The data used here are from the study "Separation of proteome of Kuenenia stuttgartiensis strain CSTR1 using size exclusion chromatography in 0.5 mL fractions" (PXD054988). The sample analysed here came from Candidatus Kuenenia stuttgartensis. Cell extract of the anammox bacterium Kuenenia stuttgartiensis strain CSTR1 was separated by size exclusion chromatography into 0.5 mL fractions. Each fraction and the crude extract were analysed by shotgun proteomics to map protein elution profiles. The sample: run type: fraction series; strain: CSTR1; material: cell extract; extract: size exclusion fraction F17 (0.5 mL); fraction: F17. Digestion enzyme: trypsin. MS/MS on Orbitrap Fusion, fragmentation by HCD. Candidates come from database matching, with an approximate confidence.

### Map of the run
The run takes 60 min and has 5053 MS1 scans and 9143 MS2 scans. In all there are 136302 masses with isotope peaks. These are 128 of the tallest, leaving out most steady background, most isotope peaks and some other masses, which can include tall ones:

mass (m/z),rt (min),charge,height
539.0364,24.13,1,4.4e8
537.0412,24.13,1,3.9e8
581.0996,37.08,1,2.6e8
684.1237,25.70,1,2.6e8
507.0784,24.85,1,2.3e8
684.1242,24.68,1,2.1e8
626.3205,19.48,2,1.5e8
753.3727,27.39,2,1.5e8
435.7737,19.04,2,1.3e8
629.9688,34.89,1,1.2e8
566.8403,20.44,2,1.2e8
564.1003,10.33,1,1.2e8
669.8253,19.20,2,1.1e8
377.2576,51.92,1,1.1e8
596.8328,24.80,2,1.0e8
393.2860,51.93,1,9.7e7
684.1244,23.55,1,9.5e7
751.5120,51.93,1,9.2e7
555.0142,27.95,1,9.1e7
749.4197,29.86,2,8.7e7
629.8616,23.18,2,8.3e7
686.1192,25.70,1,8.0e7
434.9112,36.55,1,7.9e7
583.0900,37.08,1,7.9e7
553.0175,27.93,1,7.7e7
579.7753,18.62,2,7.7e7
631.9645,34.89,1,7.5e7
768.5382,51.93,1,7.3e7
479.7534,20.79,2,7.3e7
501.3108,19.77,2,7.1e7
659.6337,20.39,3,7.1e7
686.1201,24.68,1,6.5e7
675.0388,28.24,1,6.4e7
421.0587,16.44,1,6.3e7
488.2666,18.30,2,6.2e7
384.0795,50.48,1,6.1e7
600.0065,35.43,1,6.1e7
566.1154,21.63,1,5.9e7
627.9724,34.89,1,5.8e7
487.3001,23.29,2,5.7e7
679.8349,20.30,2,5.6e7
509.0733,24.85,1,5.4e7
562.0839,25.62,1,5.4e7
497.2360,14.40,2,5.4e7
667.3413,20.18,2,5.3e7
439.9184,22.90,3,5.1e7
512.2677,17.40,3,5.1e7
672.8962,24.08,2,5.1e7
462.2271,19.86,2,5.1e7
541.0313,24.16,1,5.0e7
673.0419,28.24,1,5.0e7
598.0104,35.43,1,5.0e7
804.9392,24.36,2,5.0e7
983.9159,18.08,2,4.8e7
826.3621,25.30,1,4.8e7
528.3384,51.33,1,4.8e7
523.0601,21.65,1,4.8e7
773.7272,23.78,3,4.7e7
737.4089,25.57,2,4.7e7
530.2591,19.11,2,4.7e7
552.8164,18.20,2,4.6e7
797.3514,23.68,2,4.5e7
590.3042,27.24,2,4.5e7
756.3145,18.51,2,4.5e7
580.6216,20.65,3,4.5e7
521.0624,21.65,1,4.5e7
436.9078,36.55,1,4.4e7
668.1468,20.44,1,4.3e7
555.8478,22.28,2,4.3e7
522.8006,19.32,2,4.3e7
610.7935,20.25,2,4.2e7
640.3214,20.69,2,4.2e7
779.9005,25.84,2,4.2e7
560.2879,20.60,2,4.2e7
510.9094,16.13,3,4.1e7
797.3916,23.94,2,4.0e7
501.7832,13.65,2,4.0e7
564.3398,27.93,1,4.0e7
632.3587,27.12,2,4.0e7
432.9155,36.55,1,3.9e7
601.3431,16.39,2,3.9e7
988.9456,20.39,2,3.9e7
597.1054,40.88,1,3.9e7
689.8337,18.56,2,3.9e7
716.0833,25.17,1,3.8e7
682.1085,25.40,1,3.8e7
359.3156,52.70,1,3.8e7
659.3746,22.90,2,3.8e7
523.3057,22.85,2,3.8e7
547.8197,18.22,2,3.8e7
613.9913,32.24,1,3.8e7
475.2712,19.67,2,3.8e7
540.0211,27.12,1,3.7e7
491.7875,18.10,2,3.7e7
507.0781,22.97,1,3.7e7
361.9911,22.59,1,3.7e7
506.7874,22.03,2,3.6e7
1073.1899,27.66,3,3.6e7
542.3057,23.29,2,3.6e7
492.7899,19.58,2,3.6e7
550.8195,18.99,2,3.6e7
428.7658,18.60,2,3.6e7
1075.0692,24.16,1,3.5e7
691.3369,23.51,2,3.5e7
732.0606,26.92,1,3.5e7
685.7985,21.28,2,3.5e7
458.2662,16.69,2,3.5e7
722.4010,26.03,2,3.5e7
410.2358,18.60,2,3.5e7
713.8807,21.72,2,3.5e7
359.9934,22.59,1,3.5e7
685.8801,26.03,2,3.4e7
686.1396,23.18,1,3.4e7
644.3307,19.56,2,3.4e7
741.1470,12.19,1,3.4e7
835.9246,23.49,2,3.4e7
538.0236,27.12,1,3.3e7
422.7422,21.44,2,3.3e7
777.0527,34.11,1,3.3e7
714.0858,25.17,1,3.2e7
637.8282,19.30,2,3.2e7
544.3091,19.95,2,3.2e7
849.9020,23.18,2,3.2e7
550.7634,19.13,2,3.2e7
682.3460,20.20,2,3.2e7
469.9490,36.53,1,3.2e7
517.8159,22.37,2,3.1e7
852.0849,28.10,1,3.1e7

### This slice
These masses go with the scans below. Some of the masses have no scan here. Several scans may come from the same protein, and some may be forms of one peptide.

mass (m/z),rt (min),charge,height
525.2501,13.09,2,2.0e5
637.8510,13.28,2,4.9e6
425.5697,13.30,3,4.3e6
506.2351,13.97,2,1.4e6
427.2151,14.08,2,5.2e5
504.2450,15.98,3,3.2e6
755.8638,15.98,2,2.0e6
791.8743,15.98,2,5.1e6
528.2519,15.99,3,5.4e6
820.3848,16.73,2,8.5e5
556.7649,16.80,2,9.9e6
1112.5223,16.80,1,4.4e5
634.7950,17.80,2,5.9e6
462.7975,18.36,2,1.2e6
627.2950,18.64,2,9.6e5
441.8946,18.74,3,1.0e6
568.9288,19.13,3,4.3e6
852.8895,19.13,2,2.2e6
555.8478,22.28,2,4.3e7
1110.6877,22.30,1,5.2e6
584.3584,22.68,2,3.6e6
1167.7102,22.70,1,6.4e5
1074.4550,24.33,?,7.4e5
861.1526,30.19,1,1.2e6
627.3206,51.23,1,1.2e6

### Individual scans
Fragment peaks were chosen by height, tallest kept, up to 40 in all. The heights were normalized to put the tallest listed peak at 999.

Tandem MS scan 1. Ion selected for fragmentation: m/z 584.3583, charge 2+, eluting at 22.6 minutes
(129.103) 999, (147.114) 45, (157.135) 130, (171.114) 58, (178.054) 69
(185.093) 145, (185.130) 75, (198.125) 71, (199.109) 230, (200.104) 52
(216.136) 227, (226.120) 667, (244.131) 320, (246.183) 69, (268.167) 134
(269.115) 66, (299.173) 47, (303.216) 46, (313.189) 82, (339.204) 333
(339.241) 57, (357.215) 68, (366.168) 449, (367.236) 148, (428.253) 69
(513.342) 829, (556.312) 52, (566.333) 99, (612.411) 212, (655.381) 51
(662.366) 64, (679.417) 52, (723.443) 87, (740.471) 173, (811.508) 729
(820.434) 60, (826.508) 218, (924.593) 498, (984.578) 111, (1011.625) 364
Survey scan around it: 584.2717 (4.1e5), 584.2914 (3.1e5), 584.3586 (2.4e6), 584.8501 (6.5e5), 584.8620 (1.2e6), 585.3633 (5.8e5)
ID: (cam)-VSIAQVPAVVK - 85%
Source protein: Putative beta-lactamase-inhibitor-like PepSY-like domain-containing protein (KsCSTR_11970, Q1PYA3, Kuenenia stuttgartiensis)
Fragment annotation:
(129.103) 999 (a1+), (147.114) 45 (y1+), (157.135) 130 (int. IA-CO), (171.114) 58 (int. AV), (178.054) 69 (unknown)
(185.093) 145 (unknown), (185.130) 75 (int. IA), (198.125) 71 (unknown), (199.109) 230 (unknown), (200.104) 52 (int. AQ)
(216.136) 227 (a2+), (226.120) 667 (b2-H2O+), (244.131) 320 (b2+), (246.183) 69 (y2+), (268.167) 134 (int. VPA)
(269.115) 66 (unknown), (299.173) 47 (int. AQV), (303.216) 46 (unknown), (313.189) 82 (int. IAQ), (339.204) 333 (b3-H2O+)
(339.241) 57 (unknown), (357.215) 68 (b3+), (366.168) 449 (unknown), (367.236) 148 (int. VPAV), (428.253) 69 (b4+)
(513.342) 829 (y5+), (556.312) 52 (b5+), (566.333) 99 (unknown), (612.411) 212 (y6+), (655.381) 51 (b6+)
(662.366) 64 (unknown), (679.417) 52 (unknown), (723.443) 87 (y7-NH3+), (740.471) 173 (y7+), (811.508) 729 (y8+)
(820.434) 60 (unknown), (826.508) 218 (unknown), (924.593) 498 (y9+), (984.578) 111 (unknown), (1011.625) 364 (y10+)

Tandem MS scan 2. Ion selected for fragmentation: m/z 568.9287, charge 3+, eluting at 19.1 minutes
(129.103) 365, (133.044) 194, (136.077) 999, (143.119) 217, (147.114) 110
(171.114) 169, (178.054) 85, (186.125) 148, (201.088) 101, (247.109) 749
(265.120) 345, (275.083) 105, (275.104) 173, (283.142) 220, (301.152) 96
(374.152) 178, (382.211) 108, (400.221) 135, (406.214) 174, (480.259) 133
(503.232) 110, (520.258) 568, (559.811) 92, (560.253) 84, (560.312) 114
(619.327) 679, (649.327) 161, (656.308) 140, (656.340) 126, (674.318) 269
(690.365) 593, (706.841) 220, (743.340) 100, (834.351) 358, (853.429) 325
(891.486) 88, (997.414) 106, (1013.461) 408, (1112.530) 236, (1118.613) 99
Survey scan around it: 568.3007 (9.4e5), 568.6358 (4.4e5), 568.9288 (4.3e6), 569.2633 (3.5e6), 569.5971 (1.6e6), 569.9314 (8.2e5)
ID: EYDGKVC(cam)YAVNC(cam)VK - 99%
Source protein: Putative beta-lactamase-inhibitor-like PepSY-like domain-containing protein (KsCSTR_11970, Q1PYA3, Kuenenia stuttgartiensis)
Fragment annotation:
(129.103) 365 (y1-H2O+), (133.044) 194 (imm. C(cam)), (136.077) 999 (imm. Y), (143.119) 217 (int. AV-CO), (147.114) 110 (y1+)
(171.114) 169 (int. AV), (178.054) 85 (unknown), (186.125) 148 (int. GK), (201.088) 101 (unknown), (247.109) 749 (unknown)
(265.120) 345 (a2+), (275.083) 105 (int. NC(cam)), (275.104) 173 (b2-H2O+), (283.142) 220 (unknown), (301.152) 96 (int. DGK)
(374.152) 178 (int. VNC(cam)), (382.211) 108 (unknown), (400.221) 135 (int. DGKV), (406.214) 174 (y3+), (480.259) 133 (unknown)
(503.232) 110 (y4-NH3+), (520.258) 568 (y4+), (559.811) 92 (unknown), (560.253) 84 (unknown), (560.312) 114 (unknown)
(619.327) 679 (y5+), (649.327) 161 (y11++), (656.308) 140 (unknown), (656.340) 126 (unknown), (674.318) 269 (b6-H2O+)
(690.365) 593 (y6+), (706.841) 220 (y12++), (743.340) 100 (unknown), (834.351) 358 (b7-H2O+), (853.429) 325 (y7+)
(891.486) 88 (unknown), (997.414) 106 (b8-H2O+), (1013.461) 408 (y8+), (1112.530) 236 (y9+), (1118.613) 99 (unknown)

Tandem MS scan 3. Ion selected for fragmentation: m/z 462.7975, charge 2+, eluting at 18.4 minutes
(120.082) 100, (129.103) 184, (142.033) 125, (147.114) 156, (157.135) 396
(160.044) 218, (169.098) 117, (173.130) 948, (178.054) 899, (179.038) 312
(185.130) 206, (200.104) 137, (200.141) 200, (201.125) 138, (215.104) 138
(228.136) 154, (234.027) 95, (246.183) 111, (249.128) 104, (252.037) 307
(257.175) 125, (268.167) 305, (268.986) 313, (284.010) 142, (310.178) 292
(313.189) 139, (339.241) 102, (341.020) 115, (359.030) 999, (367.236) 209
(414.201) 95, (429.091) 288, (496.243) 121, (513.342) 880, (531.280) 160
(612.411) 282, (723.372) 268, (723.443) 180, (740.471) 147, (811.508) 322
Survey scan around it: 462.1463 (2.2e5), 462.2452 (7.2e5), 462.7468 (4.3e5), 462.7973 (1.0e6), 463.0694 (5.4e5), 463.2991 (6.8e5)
Relative to scan 1, the neutral mass is about 243.12 Da lighter. The peaks in common include that scan's y1+, y2+, y5+, y6+, y7+ and y8+. Shifted by that mass: that scan's b4+ to 185.13 (b2+ here), b5+ to 313.19 (b3+ here).
ID: IAQVPAVVK - 99%
Source protein: Putative beta-lactamase-inhibitor-like PepSY-like domain-containing protein (KsCSTR_11970, Q1PYA3, Kuenenia stuttgartiensis)
Fragment annotation:
(120.082) 100 (unknown), (129.103) 184 (y1-H2O+), (142.033) 125 (unknown), (147.114) 156 (y1+), (157.135) 396 (a2+)
(160.044) 218 (unknown), (169.098) 117 (unknown), (173.130) 948 (unknown), (178.054) 899 (unknown), (179.038) 312 (unknown)
(185.130) 206 (b2+), (200.104) 137 (unknown), (200.141) 200 (unknown), (201.125) 138 (unknown), (215.104) 138 (unknown)
(228.136) 154 (unknown), (234.027) 95 (unknown), (246.183) 111 (y2+), (249.128) 104 (unknown), (252.037) 307 (unknown)
(257.175) 125 (y5++), (268.167) 305 (int. VPA), (268.986) 313 (unknown), (284.010) 142 (unknown), (310.178) 292 (unknown)
(313.189) 139 (b3+), (339.241) 102 (unknown), (341.020) 115 (unknown), (359.030) 999 (unknown), (367.236) 209 (int. VPAV)
(414.201) 95 (unknown), (429.091) 288 (unknown), (496.243) 121 (unknown), (513.342) 880 (y5+), (531.280) 160 (unknown)
(612.411) 282 (y6+), (723.372) 268 (unknown), (723.443) 180 (y7-NH3+), (740.471) 147 (y7+), (811.508) 322 (y8+)

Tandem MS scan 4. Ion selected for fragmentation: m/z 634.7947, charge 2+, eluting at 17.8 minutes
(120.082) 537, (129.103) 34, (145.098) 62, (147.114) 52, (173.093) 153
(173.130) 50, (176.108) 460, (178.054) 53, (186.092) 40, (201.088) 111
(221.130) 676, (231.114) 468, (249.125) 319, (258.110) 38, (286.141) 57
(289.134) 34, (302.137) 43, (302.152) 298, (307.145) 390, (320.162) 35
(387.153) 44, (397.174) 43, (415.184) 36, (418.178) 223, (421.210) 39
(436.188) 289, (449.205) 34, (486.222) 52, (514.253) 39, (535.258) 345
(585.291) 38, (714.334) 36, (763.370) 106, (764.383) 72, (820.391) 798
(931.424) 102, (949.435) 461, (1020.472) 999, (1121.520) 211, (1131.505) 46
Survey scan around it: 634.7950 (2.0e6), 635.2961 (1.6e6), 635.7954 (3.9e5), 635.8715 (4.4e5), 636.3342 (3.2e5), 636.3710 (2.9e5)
ID: FTAEGEVVEC(cam)K - 99%
Source protein: Putative beta-lactamase-inhibitor-like PepSY-like domain-containing protein (KsCSTR_11970, Q1PYA3, Kuenenia stuttgartiensis)
Fragment annotation:
(120.082) 537 (imm. F), (129.103) 34 (y1-H2O+), (145.098) 62 (int. TA-CO), (147.114) 52 (y1+), (173.093) 153 (int. TA)
(173.130) 50 (unknown), (176.108) 460 (unknown), (178.054) 53 (unknown), (186.092) 40 (unknown), (201.088) 111 (int. AE)
(221.130) 676 (a2+), (231.114) 468 (b2-H2O+), (249.125) 319 (b2+), (258.110) 38 (int. AEG), (286.141) 57 (int. GEV)
(289.134) 34 (y2-H2O+), (302.137) 43 (int. TAE), (302.152) 298 (b3-H2O+), (307.145) 390 (y2+), (320.162) 35 (b3+)
(387.153) 44 (int. AEGE), (397.174) 43 (unknown), (415.184) 36 (int. EGEV), (418.178) 223 (y3-H2O+), (421.210) 39 (a4+)
(436.188) 289 (y3+), (449.205) 34 (b4+), (486.222) 52 (unknown), (514.253) 39 (unknown), (535.258) 345 (y4+)
(585.291) 38 (unknown), (714.334) 36 (unknown), (763.370) 106 (y6+), (764.383) 72 (unknown), (820.391) 798 (y7+)
(931.424) 102 (y8-H2O+), (949.435) 461 (y8+), (1020.472) 999 (y9+), (1121.520) 211 (y10+), (1131.505) 46 (unknown)

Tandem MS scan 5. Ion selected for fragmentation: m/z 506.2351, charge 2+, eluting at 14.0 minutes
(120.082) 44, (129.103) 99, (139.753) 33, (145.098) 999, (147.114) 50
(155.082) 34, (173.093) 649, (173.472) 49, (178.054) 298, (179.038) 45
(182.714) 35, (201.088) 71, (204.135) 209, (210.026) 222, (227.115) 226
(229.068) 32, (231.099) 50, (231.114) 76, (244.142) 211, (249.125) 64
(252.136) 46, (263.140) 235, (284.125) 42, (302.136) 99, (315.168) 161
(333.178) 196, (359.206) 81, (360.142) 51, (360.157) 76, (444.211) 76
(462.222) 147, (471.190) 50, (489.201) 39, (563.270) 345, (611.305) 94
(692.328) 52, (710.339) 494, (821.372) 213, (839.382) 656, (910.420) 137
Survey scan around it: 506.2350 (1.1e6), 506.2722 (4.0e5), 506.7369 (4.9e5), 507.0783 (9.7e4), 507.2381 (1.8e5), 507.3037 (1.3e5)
ID: TAEFTEEGK - 99%
Source protein: Putative beta-lactamase-inhibitor-like PepSY-like domain-containing protein (KsCSTR_11970, Q1PYA3, Kuenenia stuttgartiensis)
Fragment annotation:
(120.082) 44 (imm. F), (129.103) 99 (y1-H2O+), (139.753) 33 (unknown), (145.098) 999 (a2+), (147.114) 50 (y1+)
(155.082) 34 (b2-H2O+), (173.093) 649 (b2+), (173.472) 49 (unknown), (178.054) 298 (unknown), (179.038) 45 (unknown)
(182.714) 35 (unknown), (201.088) 71 (int. AE), (204.135) 209 (y2+), (210.026) 222 (unknown), (227.115) 226 (unknown)
(229.068) 32 (unknown), (231.099) 50 (int. TE), (231.114) 76 (int. FT-H2O), (244.142) 211 (unknown), (249.125) 64 (int. FT)
(252.136) 46 (unknown), (263.140) 235 (unknown), (284.125) 42 (b3-H2O+), (302.136) 99 (b3+), (315.168) 161 (y3-H2O+)
(333.178) 196 (y3+), (359.206) 81 (unknown), (360.142) 51 (int. TEE), (360.157) 76 (unknown), (444.211) 76 (y4-H2O+)
(462.222) 147 (y4+), (471.190) 50 (unknown), (489.201) 39 (unknown), (563.270) 345 (y5+), (611.305) 94 (unknown)
(692.328) 52 (y6-H2O+), (710.339) 494 (y6+), (821.372) 213 (y7-H2O+), (839.382) 656 (y7+), (910.420) 137 (y8+)

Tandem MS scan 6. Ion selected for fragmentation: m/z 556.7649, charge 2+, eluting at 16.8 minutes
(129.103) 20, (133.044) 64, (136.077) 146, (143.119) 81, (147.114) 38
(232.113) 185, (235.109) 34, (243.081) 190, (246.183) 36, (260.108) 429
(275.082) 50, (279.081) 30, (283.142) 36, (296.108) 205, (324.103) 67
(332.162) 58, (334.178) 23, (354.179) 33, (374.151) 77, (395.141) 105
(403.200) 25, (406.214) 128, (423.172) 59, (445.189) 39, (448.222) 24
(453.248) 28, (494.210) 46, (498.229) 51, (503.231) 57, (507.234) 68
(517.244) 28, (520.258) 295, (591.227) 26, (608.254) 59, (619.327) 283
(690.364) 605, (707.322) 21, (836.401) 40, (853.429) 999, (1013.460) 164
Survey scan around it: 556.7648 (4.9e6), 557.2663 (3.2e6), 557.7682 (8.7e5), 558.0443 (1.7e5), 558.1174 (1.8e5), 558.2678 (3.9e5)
Against scan 2, this peptide measures about 592.25 Da lighter. The peaks in common include scan 2's y1+, y3+, y4+, y5+, y6+, y7+ and y8+.
ID: VC(cam)YAVNC(cam)VK - 99%
Source protein: Putative beta-lactamase-inhibitor-like PepSY-like domain-containing protein (KsCSTR_11970, Q1PYA3, Kuenenia stuttgartiensis)
Fragment annotation:
(129.103) 20 (y1-H2O+), (133.044) 64 (imm. C(cam)), (136.077) 146 (imm. Y), (143.119) 81 (unknown), (147.114) 38 (y1+)
(232.113) 185 (a2+), (235.109) 34 (int. YA), (243.081) 190 (unknown), (246.183) 36 (y2+), (260.108) 429 (b2+)
(275.082) 50 (int. NC(cam)), (279.081) 30 (unknown), (283.142) 36 (unknown), (296.108) 205 (int. C(cam)Y-CO), (324.103) 67 (int. C(cam)Y)
(332.162) 58 (unknown), (334.178) 23 (int. YAV), (354.179) 33 (unknown), (374.151) 77 (int. VNC(cam)), (395.141) 105 (int. C(cam)YA)
(403.200) 25 (unknown), (406.214) 128 (y3+), (423.172) 59 (b3+), (445.189) 39 (int. AVNC(cam)), (448.222) 24 (int. YAVN)
(453.248) 28 (unknown), (494.210) 46 (b4+), (498.229) 51 (unknown), (503.231) 57 (y4-NH3+), (507.234) 68 (y8++)
(517.244) 28 (unknown), (520.258) 295 (y4+), (591.227) 26 (unknown), (608.254) 59 (unknown), (619.327) 283 (y5+)
(690.364) 605 (y6+), (707.322) 21 (b6+), (836.401) 40 (y7-NH3+), (853.429) 999 (y7+), (1013.460) 164 (y8+)

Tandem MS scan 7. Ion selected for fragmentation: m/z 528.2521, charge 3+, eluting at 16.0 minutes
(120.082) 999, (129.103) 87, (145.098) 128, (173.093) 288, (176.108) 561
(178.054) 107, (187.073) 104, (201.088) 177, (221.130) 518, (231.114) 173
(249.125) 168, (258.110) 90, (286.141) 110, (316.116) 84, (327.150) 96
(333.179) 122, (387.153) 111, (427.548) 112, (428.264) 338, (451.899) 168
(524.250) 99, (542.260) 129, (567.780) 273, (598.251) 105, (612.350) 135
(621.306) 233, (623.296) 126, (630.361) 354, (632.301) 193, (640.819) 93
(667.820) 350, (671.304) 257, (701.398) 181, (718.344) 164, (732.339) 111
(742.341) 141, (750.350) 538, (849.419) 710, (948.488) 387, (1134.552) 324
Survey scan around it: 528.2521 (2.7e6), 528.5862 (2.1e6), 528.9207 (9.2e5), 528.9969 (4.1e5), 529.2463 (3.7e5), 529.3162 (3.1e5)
Compared with scan 4, this peptide measures about 314.16 Da heavier. Recurring here: that scan's b2+. Moved by the same mass: that scan's y2+ to 621.31 (y5+ here), y3+ to 750.35 (y6+ here), y4+ to 849.42 (y7+ here), y7+ to 1134.55 (y10+ here).
ID: FTAEGEVVEC(cam)KGEK - 99%
Source protein: Putative beta-lactamase-inhibitor-like PepSY-like domain-containing protein (KsCSTR_11970, Q1PYA3, Kuenenia stuttgartiensis)
Fragment annotation:
(120.082) 999 (imm. F), (129.103) 87 (y1-H2O+), (145.098) 128 (int. TA-CO), (173.093) 288 (int. TA), (176.108) 561 (unknown)
(178.054) 107 (unknown), (187.073) 104 (int. EG), (201.088) 177 (int. AE), (221.130) 518 (a2+), (231.114) 173 (b2-H2O+)
(249.125) 168 (b2+), (258.110) 90 (int. AEG), (286.141) 110 (int. GEV), (316.116) 84 (int. EGE), (327.150) 96 (unknown)
(333.179) 122 (y3+), (387.153) 111 (int. AEGE), (427.548) 112 (unknown), (428.264) 338 (unknown), (451.899) 168 (unknown)
(524.250) 99 (unknown), (542.260) 129 (unknown), (567.780) 273 (y10++), (598.251) 105 (unknown), (612.350) 135 (unknown)
(621.306) 233 (y5+), (623.296) 126 (y11-H2O++), (630.361) 354 (unknown), (632.301) 193 (y11++), (640.819) 93 (unknown)
(667.820) 350 (y12++), (671.304) 257 (unknown), (701.398) 181 (unknown), (718.344) 164 (y13++), (732.339) 111 (y6-H2O+)
(742.341) 141 (unknown), (750.350) 538 (y6+), (849.419) 710 (y7+), (948.488) 387 (y8+), (1134.552) 324 (y10+)

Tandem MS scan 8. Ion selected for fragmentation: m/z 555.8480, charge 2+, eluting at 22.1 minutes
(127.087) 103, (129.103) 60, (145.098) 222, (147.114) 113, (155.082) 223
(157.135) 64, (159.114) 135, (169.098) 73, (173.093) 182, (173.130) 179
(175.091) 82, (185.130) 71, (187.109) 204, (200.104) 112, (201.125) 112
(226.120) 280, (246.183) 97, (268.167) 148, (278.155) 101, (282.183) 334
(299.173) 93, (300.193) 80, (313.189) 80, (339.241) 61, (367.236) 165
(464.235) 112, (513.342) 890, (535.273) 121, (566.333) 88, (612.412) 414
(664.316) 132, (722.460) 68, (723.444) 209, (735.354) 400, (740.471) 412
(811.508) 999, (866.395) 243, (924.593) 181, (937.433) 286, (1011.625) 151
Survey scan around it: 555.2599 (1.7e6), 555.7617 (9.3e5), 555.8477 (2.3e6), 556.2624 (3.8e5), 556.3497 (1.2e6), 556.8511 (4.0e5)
Against scan 1, the neutral mass is about 57.02 Da lighter. Shared peaks include scan 1's y1+, y2+, y5+, y6+, y7+, y8+, y9+ and y10+. Shifted by that mass: scan 1's b2+ to 187.11, b3+ to 300.19.
ID: VSIAQVPAVVK - 99%
Source protein: Putative beta-lactamase-inhibitor-like PepSY-like domain-containing protein (KsCSTR_11970, Q1PYA3, Kuenenia stuttgartiensis)
Fragment annotation:
(127.087) 103 (unknown), (129.103) 60 (y1-H2O+), (145.098) 222 (unknown), (147.114) 113 (y1+), (155.082) 223 (unknown)
(157.135) 64 (int. IA-CO), (159.114) 135 (a2+), (169.098) 73 (b2-H2O+), (173.093) 182 (unknown), (173.130) 179 (int. SI-CO)
(175.091) 82 (unknown), (185.130) 71 (int. IA), (187.109) 204 (b2+), (200.104) 112 (int. AQ), (201.125) 112 (int. SI)
(226.120) 280 (unknown), (246.183) 97 (y2+), (268.167) 148 (int. VPA), (278.155) 101 (unknown), (282.183) 334 (b3-H2O+)
(299.173) 93 (int. AQV), (300.193) 80 (b3+), (313.189) 80 (int. IAQ), (339.241) 61 (unknown), (367.236) 165 (int. VPAV)
(464.235) 112 (unknown), (513.342) 890 (y5+), (535.273) 121 (unknown), (566.333) 88 (unknown), (612.412) 414 (y6+)
(664.316) 132 (unknown), (722.460) 68 (unknown), (723.444) 209 (y7-NH3+), (735.354) 400 (unknown), (740.471) 412 (y7+)
(811.508) 999 (y8+), (866.395) 243 (unknown), (924.593) 181 (y9+), (937.433) 286 (unknown), (1011.625) 151 (y10+)

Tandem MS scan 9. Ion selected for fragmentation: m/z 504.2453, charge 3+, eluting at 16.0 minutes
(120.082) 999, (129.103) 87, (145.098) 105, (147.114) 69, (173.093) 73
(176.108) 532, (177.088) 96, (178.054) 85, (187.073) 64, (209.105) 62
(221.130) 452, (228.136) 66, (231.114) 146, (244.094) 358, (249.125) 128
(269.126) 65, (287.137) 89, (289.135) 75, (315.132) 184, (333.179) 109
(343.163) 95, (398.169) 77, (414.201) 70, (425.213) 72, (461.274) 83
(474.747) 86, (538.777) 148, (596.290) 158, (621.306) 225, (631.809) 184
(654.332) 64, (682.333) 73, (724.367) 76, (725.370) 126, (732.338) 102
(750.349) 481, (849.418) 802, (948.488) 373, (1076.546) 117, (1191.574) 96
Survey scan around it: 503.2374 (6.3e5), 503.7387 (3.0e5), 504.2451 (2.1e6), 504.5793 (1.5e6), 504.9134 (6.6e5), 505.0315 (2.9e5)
ID: FTADGAVVEC(cam)KGEK - 99%
Source protein: Putative beta-lactamase-inhibitor-like PepSY-like domain-containing protein (KsCSTR_11970, Q1PYA3, Kuenenia stuttgartiensis)
Fragment annotation:
(120.082) 999 (imm. F), (129.103) 87 (y1-H2O+), (145.098) 105 (int. TA-CO), (147.114) 69 (y1+), (173.093) 73 (int. TA)
(176.108) 532 (unknown), (177.088) 96 (unknown), (178.054) 85 (unknown), (187.073) 64 (int. AD), (209.105) 62 (unknown)
(221.130) 452 (a2+), (228.136) 66 (int. GAV), (231.114) 146 (b2-H2O+), (244.094) 358 (int. ADG), (249.125) 128 (b2+)
(269.126) 65 (unknown), (287.137) 89 (unknown), (289.135) 75 (int. C(cam)K), (315.132) 184 (int. ADGA), (333.179) 109 (y3+)
(343.163) 95 (int. DGAV), (398.169) 77 (unknown), (414.201) 70 (unknown), (425.213) 72 (y7++), (461.274) 83 (y4+)
(474.747) 86 (y8++), (538.777) 148 (y10++), (596.290) 158 (y11++), (621.306) 225 (y5+), (631.809) 184 (y12++)
(654.332) 64 (unknown), (682.333) 73 (y13++), (724.367) 76 (unknown), (725.370) 126 (unknown), (732.338) 102 (y6-H2O+)
(750.349) 481 (y6+), (849.418) 802 (y7+), (948.488) 373 (y8+), (1076.546) 117 (y10+), (1191.574) 96 (y11+)

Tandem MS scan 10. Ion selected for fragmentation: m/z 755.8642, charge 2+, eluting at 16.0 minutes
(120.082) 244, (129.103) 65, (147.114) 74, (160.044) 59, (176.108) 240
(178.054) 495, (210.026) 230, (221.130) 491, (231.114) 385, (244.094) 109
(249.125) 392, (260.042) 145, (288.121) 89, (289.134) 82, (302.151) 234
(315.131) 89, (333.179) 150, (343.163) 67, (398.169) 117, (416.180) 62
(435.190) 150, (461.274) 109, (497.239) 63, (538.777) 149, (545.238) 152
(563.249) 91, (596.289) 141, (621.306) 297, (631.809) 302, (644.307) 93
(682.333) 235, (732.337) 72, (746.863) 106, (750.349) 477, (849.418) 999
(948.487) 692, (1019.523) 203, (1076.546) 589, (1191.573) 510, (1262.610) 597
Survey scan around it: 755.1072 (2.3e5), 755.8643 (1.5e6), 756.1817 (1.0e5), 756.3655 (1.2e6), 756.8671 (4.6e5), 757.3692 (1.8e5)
Same neutral mass as scan 9, at another charge and at about the same time. Recurring here: scan 9's y7+, y8+, y10+, y10++, y11+, y11++, y12++ and y13++.
ID: FTADGAVVEC(cam)KGEK - 99%
Source protein: Putative beta-lactamase-inhibitor-like PepSY-like domain-containing protein (KsCSTR_11970, Q1PYA3, Kuenenia stuttgartiensis)
Fragment annotation:
(120.082) 244 (imm. F), (129.103) 65 (y1-H2O+), (147.114) 74 (y1+), (160.044) 59 (unknown), (176.108) 240 (unknown)
(178.054) 495 (unknown), (210.026) 230 (unknown), (221.130) 491 (a2+), (231.114) 385 (b2-H2O+), (244.094) 109 (int. ADG)
(249.125) 392 (b2+), (260.042) 145 (unknown), (288.121) 89 (int. TAD), (289.134) 82 (int. C(cam)K), (302.151) 234 (b3-H2O+)
(315.131) 89 (int. ADGA), (333.179) 150 (y3+), (343.163) 67 (int. DGAV), (398.169) 117 (unknown), (416.180) 62 (unknown)
(435.190) 150 (b4+), (461.274) 109 (y4+), (497.239) 63 (unknown), (538.777) 149 (y10++), (545.238) 152 (b6-H2O+)
(563.249) 91 (b6+), (596.289) 141 (y11++), (621.306) 297 (y5+), (631.809) 302 (y12++), (644.307) 93 (b7-H2O+)
(682.333) 235 (y13++), (732.337) 72 (y6-H2O+), (746.863) 106 (prec-H2O++), (750.349) 477 (y6+), (849.418) 999 (y7+)
(948.487) 692 (y8+), (1019.523) 203 (y9+), (1076.546) 589 (y10+), (1191.573) 510 (y11+), (1262.610) 597 (y12+)

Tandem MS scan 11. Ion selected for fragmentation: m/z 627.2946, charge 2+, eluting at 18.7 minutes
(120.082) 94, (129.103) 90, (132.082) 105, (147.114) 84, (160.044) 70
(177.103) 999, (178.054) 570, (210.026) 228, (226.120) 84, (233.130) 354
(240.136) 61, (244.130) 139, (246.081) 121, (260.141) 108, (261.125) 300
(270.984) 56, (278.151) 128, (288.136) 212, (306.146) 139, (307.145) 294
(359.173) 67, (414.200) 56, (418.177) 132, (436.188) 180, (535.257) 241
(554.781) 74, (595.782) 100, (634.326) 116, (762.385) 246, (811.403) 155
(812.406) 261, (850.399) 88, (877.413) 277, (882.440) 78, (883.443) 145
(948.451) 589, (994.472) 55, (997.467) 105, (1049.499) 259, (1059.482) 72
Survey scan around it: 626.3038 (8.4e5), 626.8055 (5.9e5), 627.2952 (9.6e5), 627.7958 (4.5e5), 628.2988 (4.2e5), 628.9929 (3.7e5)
ID: (cam)-FTADGAVVEC(cam)K - 80%
Source protein: Putative beta-lactamase-inhibitor-like PepSY-like domain-containing protein (KsCSTR_11970, Q1PYA3, Kuenenia stuttgartiensis), if the peptide is right
Fragment annotation:
(120.082) 94 (imm. F), (129.103) 90 (y1-H2O+), (132.082) 105 (unknown), (147.114) 84 (y1+), (160.044) 70 (unknown)
(177.103) 999 (a1+), (178.054) 570 (unknown), (210.026) 228 (unknown), (226.120) 84 (unknown), (233.130) 354 (unknown)
(240.136) 61 (unknown), (244.130) 139 (unknown), (246.081) 121 (unknown), (260.141) 108 (unknown), (261.125) 300 (unknown)
(270.984) 56 (unknown), (278.151) 128 (a2+), (288.136) 212 (b2-H2O+), (306.146) 139 (b2+), (307.145) 294 (y2+)
(359.173) 67 (b3-H2O+), (414.200) 56 (unknown), (418.177) 132 (y3-H2O+), (436.188) 180 (y3+), (535.257) 241 (y4+)
(554.781) 74 (unknown), (595.782) 100 (unknown), (634.326) 116 (y5+), (762.385) 246 (y7+), (811.403) 155 (unknown)
(812.406) 261 (unknown), (850.399) 88 (unknown), (877.413) 277 (y8+), (882.440) 78 (unknown), (883.443) 145 (unknown)
(948.451) 589 (y9+), (994.472) 55 (unknown), (997.467) 105 (unknown), (1049.499) 259 (y10+), (1059.482) 72 (unknown)

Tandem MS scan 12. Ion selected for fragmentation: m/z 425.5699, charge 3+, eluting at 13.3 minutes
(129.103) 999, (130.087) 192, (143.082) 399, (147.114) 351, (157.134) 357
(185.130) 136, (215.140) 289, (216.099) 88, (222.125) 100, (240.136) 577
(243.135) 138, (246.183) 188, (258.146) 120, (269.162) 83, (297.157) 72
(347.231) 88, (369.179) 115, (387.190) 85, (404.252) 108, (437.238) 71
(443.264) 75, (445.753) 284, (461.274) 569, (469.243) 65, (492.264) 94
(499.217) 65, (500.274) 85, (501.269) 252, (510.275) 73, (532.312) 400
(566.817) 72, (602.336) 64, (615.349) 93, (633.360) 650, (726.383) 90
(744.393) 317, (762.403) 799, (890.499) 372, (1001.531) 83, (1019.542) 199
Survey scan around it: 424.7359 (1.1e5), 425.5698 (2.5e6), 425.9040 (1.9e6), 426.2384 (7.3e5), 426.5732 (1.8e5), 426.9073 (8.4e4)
ID: AAIEKETAGGTVK - 99%
Source protein: Putative beta-lactamase-inhibitor-like PepSY-like domain-containing protein (KsCSTR_11970, Q1PYA3, Kuenenia stuttgartiensis)
Fragment annotation:
(129.103) 999 (y1-H2O+), (130.087) 192 (y1-NH3+), (143.082) 399 (b2+), (147.114) 351 (y1+), (157.134) 357 (int. AI-CO)
(185.130) 136 (int. AI), (215.140) 289 (int. IE-CO), (216.099) 88 (int. GGT), (222.125) 100 (unknown), (240.136) 577 (unknown)
(243.135) 138 (int. IE), (246.183) 188 (y2+), (258.146) 120 (y6-NH3++), (269.162) 83 (unknown), (297.157) 72 (unknown)
(347.231) 88 (y3+), (369.179) 115 (int. EKE-H2O), (387.190) 85 (int. EKE), (404.252) 108 (y4+), (437.238) 71 (y9-NH3++)
(443.264) 75 (y5-H2O+), (445.753) 284 (y9++), (461.274) 569 (y5+), (469.243) 65 (unknown), (492.264) 94 (unknown)
(499.217) 65 (unknown), (500.274) 85 (int. IEKE), (501.269) 252 (y10-H2O++), (510.275) 73 (y10++), (532.312) 400 (y6+)
(566.817) 72 (y11++), (602.336) 64 (y12++), (615.349) 93 (y7-H2O+), (633.360) 650 (y7+), (726.383) 90 (unknown)
(744.393) 317 (y8-H2O+), (762.403) 799 (y8+), (890.499) 372 (y9+), (1001.531) 83 (y10-H2O+), (1019.542) 199 (y10+)

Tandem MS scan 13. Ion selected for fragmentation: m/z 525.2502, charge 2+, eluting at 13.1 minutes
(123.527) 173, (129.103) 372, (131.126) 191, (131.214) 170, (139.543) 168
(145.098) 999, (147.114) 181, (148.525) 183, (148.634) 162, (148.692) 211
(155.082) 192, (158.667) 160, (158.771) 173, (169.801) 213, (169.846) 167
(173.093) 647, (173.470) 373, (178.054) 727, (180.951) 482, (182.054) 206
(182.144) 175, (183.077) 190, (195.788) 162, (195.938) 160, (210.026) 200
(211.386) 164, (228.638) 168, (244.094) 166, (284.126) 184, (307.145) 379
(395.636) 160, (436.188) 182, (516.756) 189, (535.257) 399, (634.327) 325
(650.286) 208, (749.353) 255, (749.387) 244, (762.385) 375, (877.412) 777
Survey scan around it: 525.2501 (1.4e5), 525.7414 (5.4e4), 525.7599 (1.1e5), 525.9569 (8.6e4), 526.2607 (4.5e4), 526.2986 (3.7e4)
ID: TADGAVVEC(cam)K - 99%
Source protein: Putative beta-lactamase-inhibitor-like PepSY-like domain-containing protein (KsCSTR_11970, Q1PYA3, Kuenenia stuttgartiensis)
Fragment annotation:
(123.527) 173 (unknown), (129.103) 372 (y1-H2O+), (131.126) 191 (unknown), (131.214) 170 (unknown), (139.543) 168 (unknown)
(145.098) 999 (a2+), (147.114) 181 (y1+), (148.525) 183 (unknown), (148.634) 162 (unknown), (148.692) 211 (unknown)
(155.082) 192 (b2-H2O+), (158.667) 160 (unknown), (158.771) 173 (unknown), (169.801) 213 (unknown), (169.846) 167 (unknown)
(173.093) 647 (b2+), (173.470) 373 (unknown), (178.054) 727 (unknown), (180.951) 482 (unknown), (182.054) 206 (unknown)
(182.144) 175 (unknown), (183.077) 190 (unknown), (195.788) 162 (unknown), (195.938) 160 (unknown), (210.026) 200 (unknown)
(211.386) 164 (unknown), (228.638) 168 (unknown), (244.094) 166 (int. ADG), (284.126) 184 (unknown), (307.145) 379 (y2+)
(395.636) 160 (unknown), (436.188) 182 (y3+), (516.756) 189 (unknown), (535.257) 399 (y4+), (634.327) 325 (y5+)
(650.286) 208 (unknown), (749.353) 255 (unknown), (749.387) 244 (unknown), (762.385) 375 (y7+), (877.412) 777 (y8+)

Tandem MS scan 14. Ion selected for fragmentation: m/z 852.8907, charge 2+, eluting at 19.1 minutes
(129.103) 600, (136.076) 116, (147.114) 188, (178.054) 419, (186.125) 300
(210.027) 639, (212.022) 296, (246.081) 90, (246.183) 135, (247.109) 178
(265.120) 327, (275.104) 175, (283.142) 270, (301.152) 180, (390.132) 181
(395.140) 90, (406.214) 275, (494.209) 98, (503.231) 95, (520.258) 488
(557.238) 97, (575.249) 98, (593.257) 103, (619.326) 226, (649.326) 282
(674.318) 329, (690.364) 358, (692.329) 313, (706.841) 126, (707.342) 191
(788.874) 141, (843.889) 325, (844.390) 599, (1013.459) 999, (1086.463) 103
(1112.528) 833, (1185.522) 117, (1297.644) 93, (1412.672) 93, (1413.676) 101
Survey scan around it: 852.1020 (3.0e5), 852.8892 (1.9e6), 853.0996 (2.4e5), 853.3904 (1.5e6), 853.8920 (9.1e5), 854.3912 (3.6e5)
The same neutral mass as scan 2, at another charge and at about the same time. Recurring here: scan 2's y3+, y4+, y5+, y6+, y8+, y9+, y11++ and y12++.
ID: EYDGKVC(cam)YAVNC(cam)VK - 99%
Source protein: Putative beta-lactamase-inhibitor-like PepSY-like domain-containing protein (KsCSTR_11970, Q1PYA3, Kuenenia stuttgartiensis)
Fragment annotation:
(129.103) 600 (y1-H2O+), (136.076) 116 (imm. Y), (147.114) 188 (y1+), (178.054) 419 (unknown), (186.125) 300 (int. GK)
(210.027) 639 (unknown), (212.022) 296 (unknown), (246.081) 90 (unknown), (246.183) 135 (y2+), (247.109) 178 (unknown)
(265.120) 327 (a2+), (275.104) 175 (b2-H2O+), (283.142) 270 (unknown), (301.152) 180 (int. DGK), (390.132) 181 (b3-H2O+)
(395.140) 90 (int. C(cam)YA), (406.214) 275 (y3+), (494.209) 98 (int. VC(cam)YA), (503.231) 95 (y4-NH3+), (520.258) 488 (y4+)
(557.238) 97 (unknown), (575.249) 98 (b5-H2O+), (593.257) 103 (b5+), (619.326) 226 (y5+), (649.326) 282 (y11++)
(674.318) 329 (b6-H2O+), (690.364) 358 (y6+), (692.329) 313 (b6+), (706.841) 126 (y12++), (707.342) 191 (y12++ M+1)
(788.874) 141 (unknown), (843.889) 325 (prec-H2O++), (844.390) 599 (prec-H2O++ M+1), (1013.459) 999 (y8+), (1086.463) 103 (b9+)
(1112.528) 833 (y9+), (1185.522) 117 (b10+), (1297.644) 93 (y11+), (1412.672) 93 (y12+), (1413.676) 101 (y12+ M+1)

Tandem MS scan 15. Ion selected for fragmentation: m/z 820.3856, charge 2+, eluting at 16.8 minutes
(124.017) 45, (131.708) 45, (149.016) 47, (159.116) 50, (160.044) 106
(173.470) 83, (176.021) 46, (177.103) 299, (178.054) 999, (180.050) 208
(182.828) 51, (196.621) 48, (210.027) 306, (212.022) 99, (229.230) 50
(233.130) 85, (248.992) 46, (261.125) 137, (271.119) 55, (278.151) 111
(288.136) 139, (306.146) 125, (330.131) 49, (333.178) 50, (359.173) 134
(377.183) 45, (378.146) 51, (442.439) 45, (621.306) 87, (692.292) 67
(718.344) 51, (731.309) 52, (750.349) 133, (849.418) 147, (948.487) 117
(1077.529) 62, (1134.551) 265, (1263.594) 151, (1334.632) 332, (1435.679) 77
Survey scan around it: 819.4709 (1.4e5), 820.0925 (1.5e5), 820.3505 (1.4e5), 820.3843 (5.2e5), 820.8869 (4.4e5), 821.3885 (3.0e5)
Against scan 7, the neutral mass is about 57.02 Da heavier. Shared peaks include scan 7's y3+, y5+, y6+, y7+, y8+, y10+ and y13++. Shifted by that mass: scan 7's b2+ to 306.15.
ID: (cam)-FTAEGEVVEC(cam)KGEK - 80%
Source protein: Putative beta-lactamase-inhibitor-like PepSY-like domain-containing protein (KsCSTR_11970, Q1PYA3, Kuenenia stuttgartiensis), if the peptide is right
Fragment annotation:
(124.017) 45 (unknown), (131.708) 45 (unknown), (149.016) 47 (unknown), (159.116) 50 (unknown), (160.044) 106 (unknown)
(173.470) 83 (unknown), (176.021) 46 (unknown), (177.103) 299 (a1+), (178.054) 999 (unknown), (180.050) 208 (unknown)
(182.828) 51 (unknown), (196.621) 48 (unknown), (210.027) 306 (unknown), (212.022) 99 (unknown), (229.230) 50 (unknown)
(233.130) 85 (unknown), (248.992) 46 (unknown), (261.125) 137 (unknown), (271.119) 55 (unknown), (278.151) 111 (a2+)
(288.136) 139 (b2-H2O+), (306.146) 125 (b2+), (330.131) 49 (unknown), (333.178) 50 (y3+), (359.173) 134 (b3-H2O+)
(377.183) 45 (b3+), (378.146) 51 (unknown), (442.439) 45 (unknown), (621.306) 87 (y5+), (692.292) 67 (b6+)
(718.344) 51 (y13++), (731.309) 52 (unknown), (750.349) 133 (y6+), (849.418) 147 (y7+), (948.487) 117 (y8+)
(1077.529) 62 (y9+), (1134.551) 265 (y10+), (1263.594) 151 (y11+), (1334.632) 332 (y12+), (1435.679) 77 (y13+)

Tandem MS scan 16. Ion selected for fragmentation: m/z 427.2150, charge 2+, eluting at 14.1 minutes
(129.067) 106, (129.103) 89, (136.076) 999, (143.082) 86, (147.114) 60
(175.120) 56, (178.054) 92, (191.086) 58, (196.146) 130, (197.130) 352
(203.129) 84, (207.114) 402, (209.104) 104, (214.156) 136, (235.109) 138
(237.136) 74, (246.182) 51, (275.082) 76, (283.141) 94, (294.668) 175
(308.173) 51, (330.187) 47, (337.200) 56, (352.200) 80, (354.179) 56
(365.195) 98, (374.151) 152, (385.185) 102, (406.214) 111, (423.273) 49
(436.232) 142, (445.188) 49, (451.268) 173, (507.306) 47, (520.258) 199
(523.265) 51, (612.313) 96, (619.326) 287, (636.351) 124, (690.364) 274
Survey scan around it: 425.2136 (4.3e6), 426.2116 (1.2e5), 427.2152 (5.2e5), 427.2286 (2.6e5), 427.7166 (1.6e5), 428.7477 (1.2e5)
Compared with scan 6, the neutral mass is about 259.10 Da lighter. Recurring here: that scan's y1+, y2+, y3+, y4+, y5+ and y6+. Shifted by that mass: that scan's b4+ to 235.11 (b2+ here).
ID: YAVNC(cam)VK - 99%
Source protein: Putative beta-lactamase-inhibitor-like PepSY-like domain-containing protein (KsCSTR_11970, Q1PYA3, Kuenenia stuttgartiensis)
Fragment annotation:
(129.067) 106 (unknown), (129.103) 89 (y1-H2O+), (136.076) 999 (imm. Y), (143.082) 86 (unknown), (147.114) 60 (y1+)
(175.120) 56 (unknown), (178.054) 92 (unknown), (191.086) 58 (unknown), (196.146) 130 (unknown), (197.130) 352 (unknown)
(203.129) 84 (unknown), (207.114) 402 (a2+), (209.104) 104 (unknown), (214.156) 136 (unknown), (235.109) 138 (b2+)
(237.136) 74 (unknown), (246.182) 51 (y2+), (275.082) 76 (int. NC(cam)), (283.141) 94 (unknown), (294.668) 175 (unknown)
(308.173) 51 (unknown), (330.187) 47 (unknown), (337.200) 56 (unknown), (352.200) 80 (unknown), (354.179) 56 (unknown)
(365.195) 98 (unknown), (374.151) 152 (int. VNC(cam)), (385.185) 102 (unknown), (406.214) 111 (y3+), (423.273) 49 (unknown)
(436.232) 142 (unknown), (445.188) 49 (int. AVNC(cam)), (451.268) 173 (unknown), (507.306) 47 (unknown), (520.258) 199 (y4+)
(523.265) 51 (unknown), (612.313) 96 (unknown), (619.326) 287 (y5+), (636.351) 124 (unknown), (690.364) 274 (y6+)

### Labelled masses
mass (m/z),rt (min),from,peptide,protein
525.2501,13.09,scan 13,TADGAVVEC(cam)K,Putative beta-lactamase-inhibitor-like PepSY-like domain-containing protein (Q1PYA3)
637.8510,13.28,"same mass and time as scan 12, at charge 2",AAIEKETAGGTVK,Putative beta-lactamase-inhibitor-like PepSY-like domain-containing protein (Q1PYA3)
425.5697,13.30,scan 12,AAIEKETAGGTVK,Putative beta-lactamase-inhibitor-like PepSY-like domain-containing protein (Q1PYA3)
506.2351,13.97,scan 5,TAEFTEEGK,Putative beta-lactamase-inhibitor-like PepSY-like domain-containing protein (Q1PYA3)
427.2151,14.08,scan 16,YAVNC(cam)VK,Putative beta-lactamase-inhibitor-like PepSY-like domain-containing protein (Q1PYA3)
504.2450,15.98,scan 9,FTADGAVVEC(cam)KGEK,Putative beta-lactamase-inhibitor-like PepSY-like domain-containing protein (Q1PYA3)
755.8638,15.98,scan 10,FTADGAVVEC(cam)KGEK,Putative beta-lactamase-inhibitor-like PepSY-like domain-containing protein (Q1PYA3)
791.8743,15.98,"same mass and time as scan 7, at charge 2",FTAEGEVVEC(cam)KGEK,Putative beta-lactamase-inhibitor-like PepSY-like domain-containing protein (Q1PYA3)
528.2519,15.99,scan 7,FTAEGEVVEC(cam)KGEK,Putative beta-lactamase-inhibitor-like PepSY-like domain-containing protein (Q1PYA3)
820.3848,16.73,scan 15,(cam)-FTAEGEVVEC(cam)KGEK (uncertain),"Putative beta-lactamase-inhibitor-like PepSY-like domain-containing protein (Q1PYA3), if the peptide is right"
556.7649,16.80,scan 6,VC(cam)YAVNC(cam)VK,Putative beta-lactamase-inhibitor-like PepSY-like domain-containing protein (Q1PYA3)
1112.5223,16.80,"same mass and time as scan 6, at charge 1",VC(cam)YAVNC(cam)VK,Putative beta-lactamase-inhibitor-like PepSY-like domain-containing protein (Q1PYA3)
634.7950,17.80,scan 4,FTAEGEVVEC(cam)K,Putative beta-lactamase-inhibitor-like PepSY-like domain-containing protein (Q1PYA3)
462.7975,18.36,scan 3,IAQVPAVVK,Putative beta-lactamase-inhibitor-like PepSY-like domain-containing protein (Q1PYA3)
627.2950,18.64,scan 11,(cam)-FTADGAVVEC(cam)K (uncertain),"Putative beta-lactamase-inhibitor-like PepSY-like domain-containing protein (Q1PYA3), if the peptide is right"
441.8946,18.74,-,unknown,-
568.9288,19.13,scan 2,EYDGKVC(cam)YAVNC(cam)VK,Putative beta-lactamase-inhibitor-like PepSY-like domain-containing protein (Q1PYA3)
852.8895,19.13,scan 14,EYDGKVC(cam)YAVNC(cam)VK,Putative beta-lactamase-inhibitor-like PepSY-like domain-containing protein (Q1PYA3)
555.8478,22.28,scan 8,VSIAQVPAVVK,Putative beta-lactamase-inhibitor-like PepSY-like domain-containing protein (Q1PYA3)
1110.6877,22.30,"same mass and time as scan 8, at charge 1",VSIAQVPAVVK,Putative beta-lactamase-inhibitor-like PepSY-like domain-containing protein (Q1PYA3)
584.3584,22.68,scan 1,(cam)-VSIAQVPAVVK,Putative beta-lactamase-inhibitor-like PepSY-like domain-containing protein (Q1PYA3)
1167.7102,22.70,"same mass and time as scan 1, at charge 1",(cam)-VSIAQVPAVVK,Putative beta-lactamase-inhibitor-like PepSY-like domain-containing protein (Q1PYA3)
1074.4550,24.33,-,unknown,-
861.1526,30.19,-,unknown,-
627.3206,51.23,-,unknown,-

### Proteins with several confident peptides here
- Scans 1, 2, 3, 4, 5, 6, 7, 8, 9, 10, 12, 13, 14 and 16: 11 peptides of Putative beta-lactamase-inhibitor-like PepSY-like domain-containing protein (KsCSTR_11970, Q1PYA3, Kuenenia stuttgartiensis). These scans cover residues 58-70, 76-89, 98-122, 163-176 and 290-298 of its 300 residues. Scans 11 and 15 may belong here too.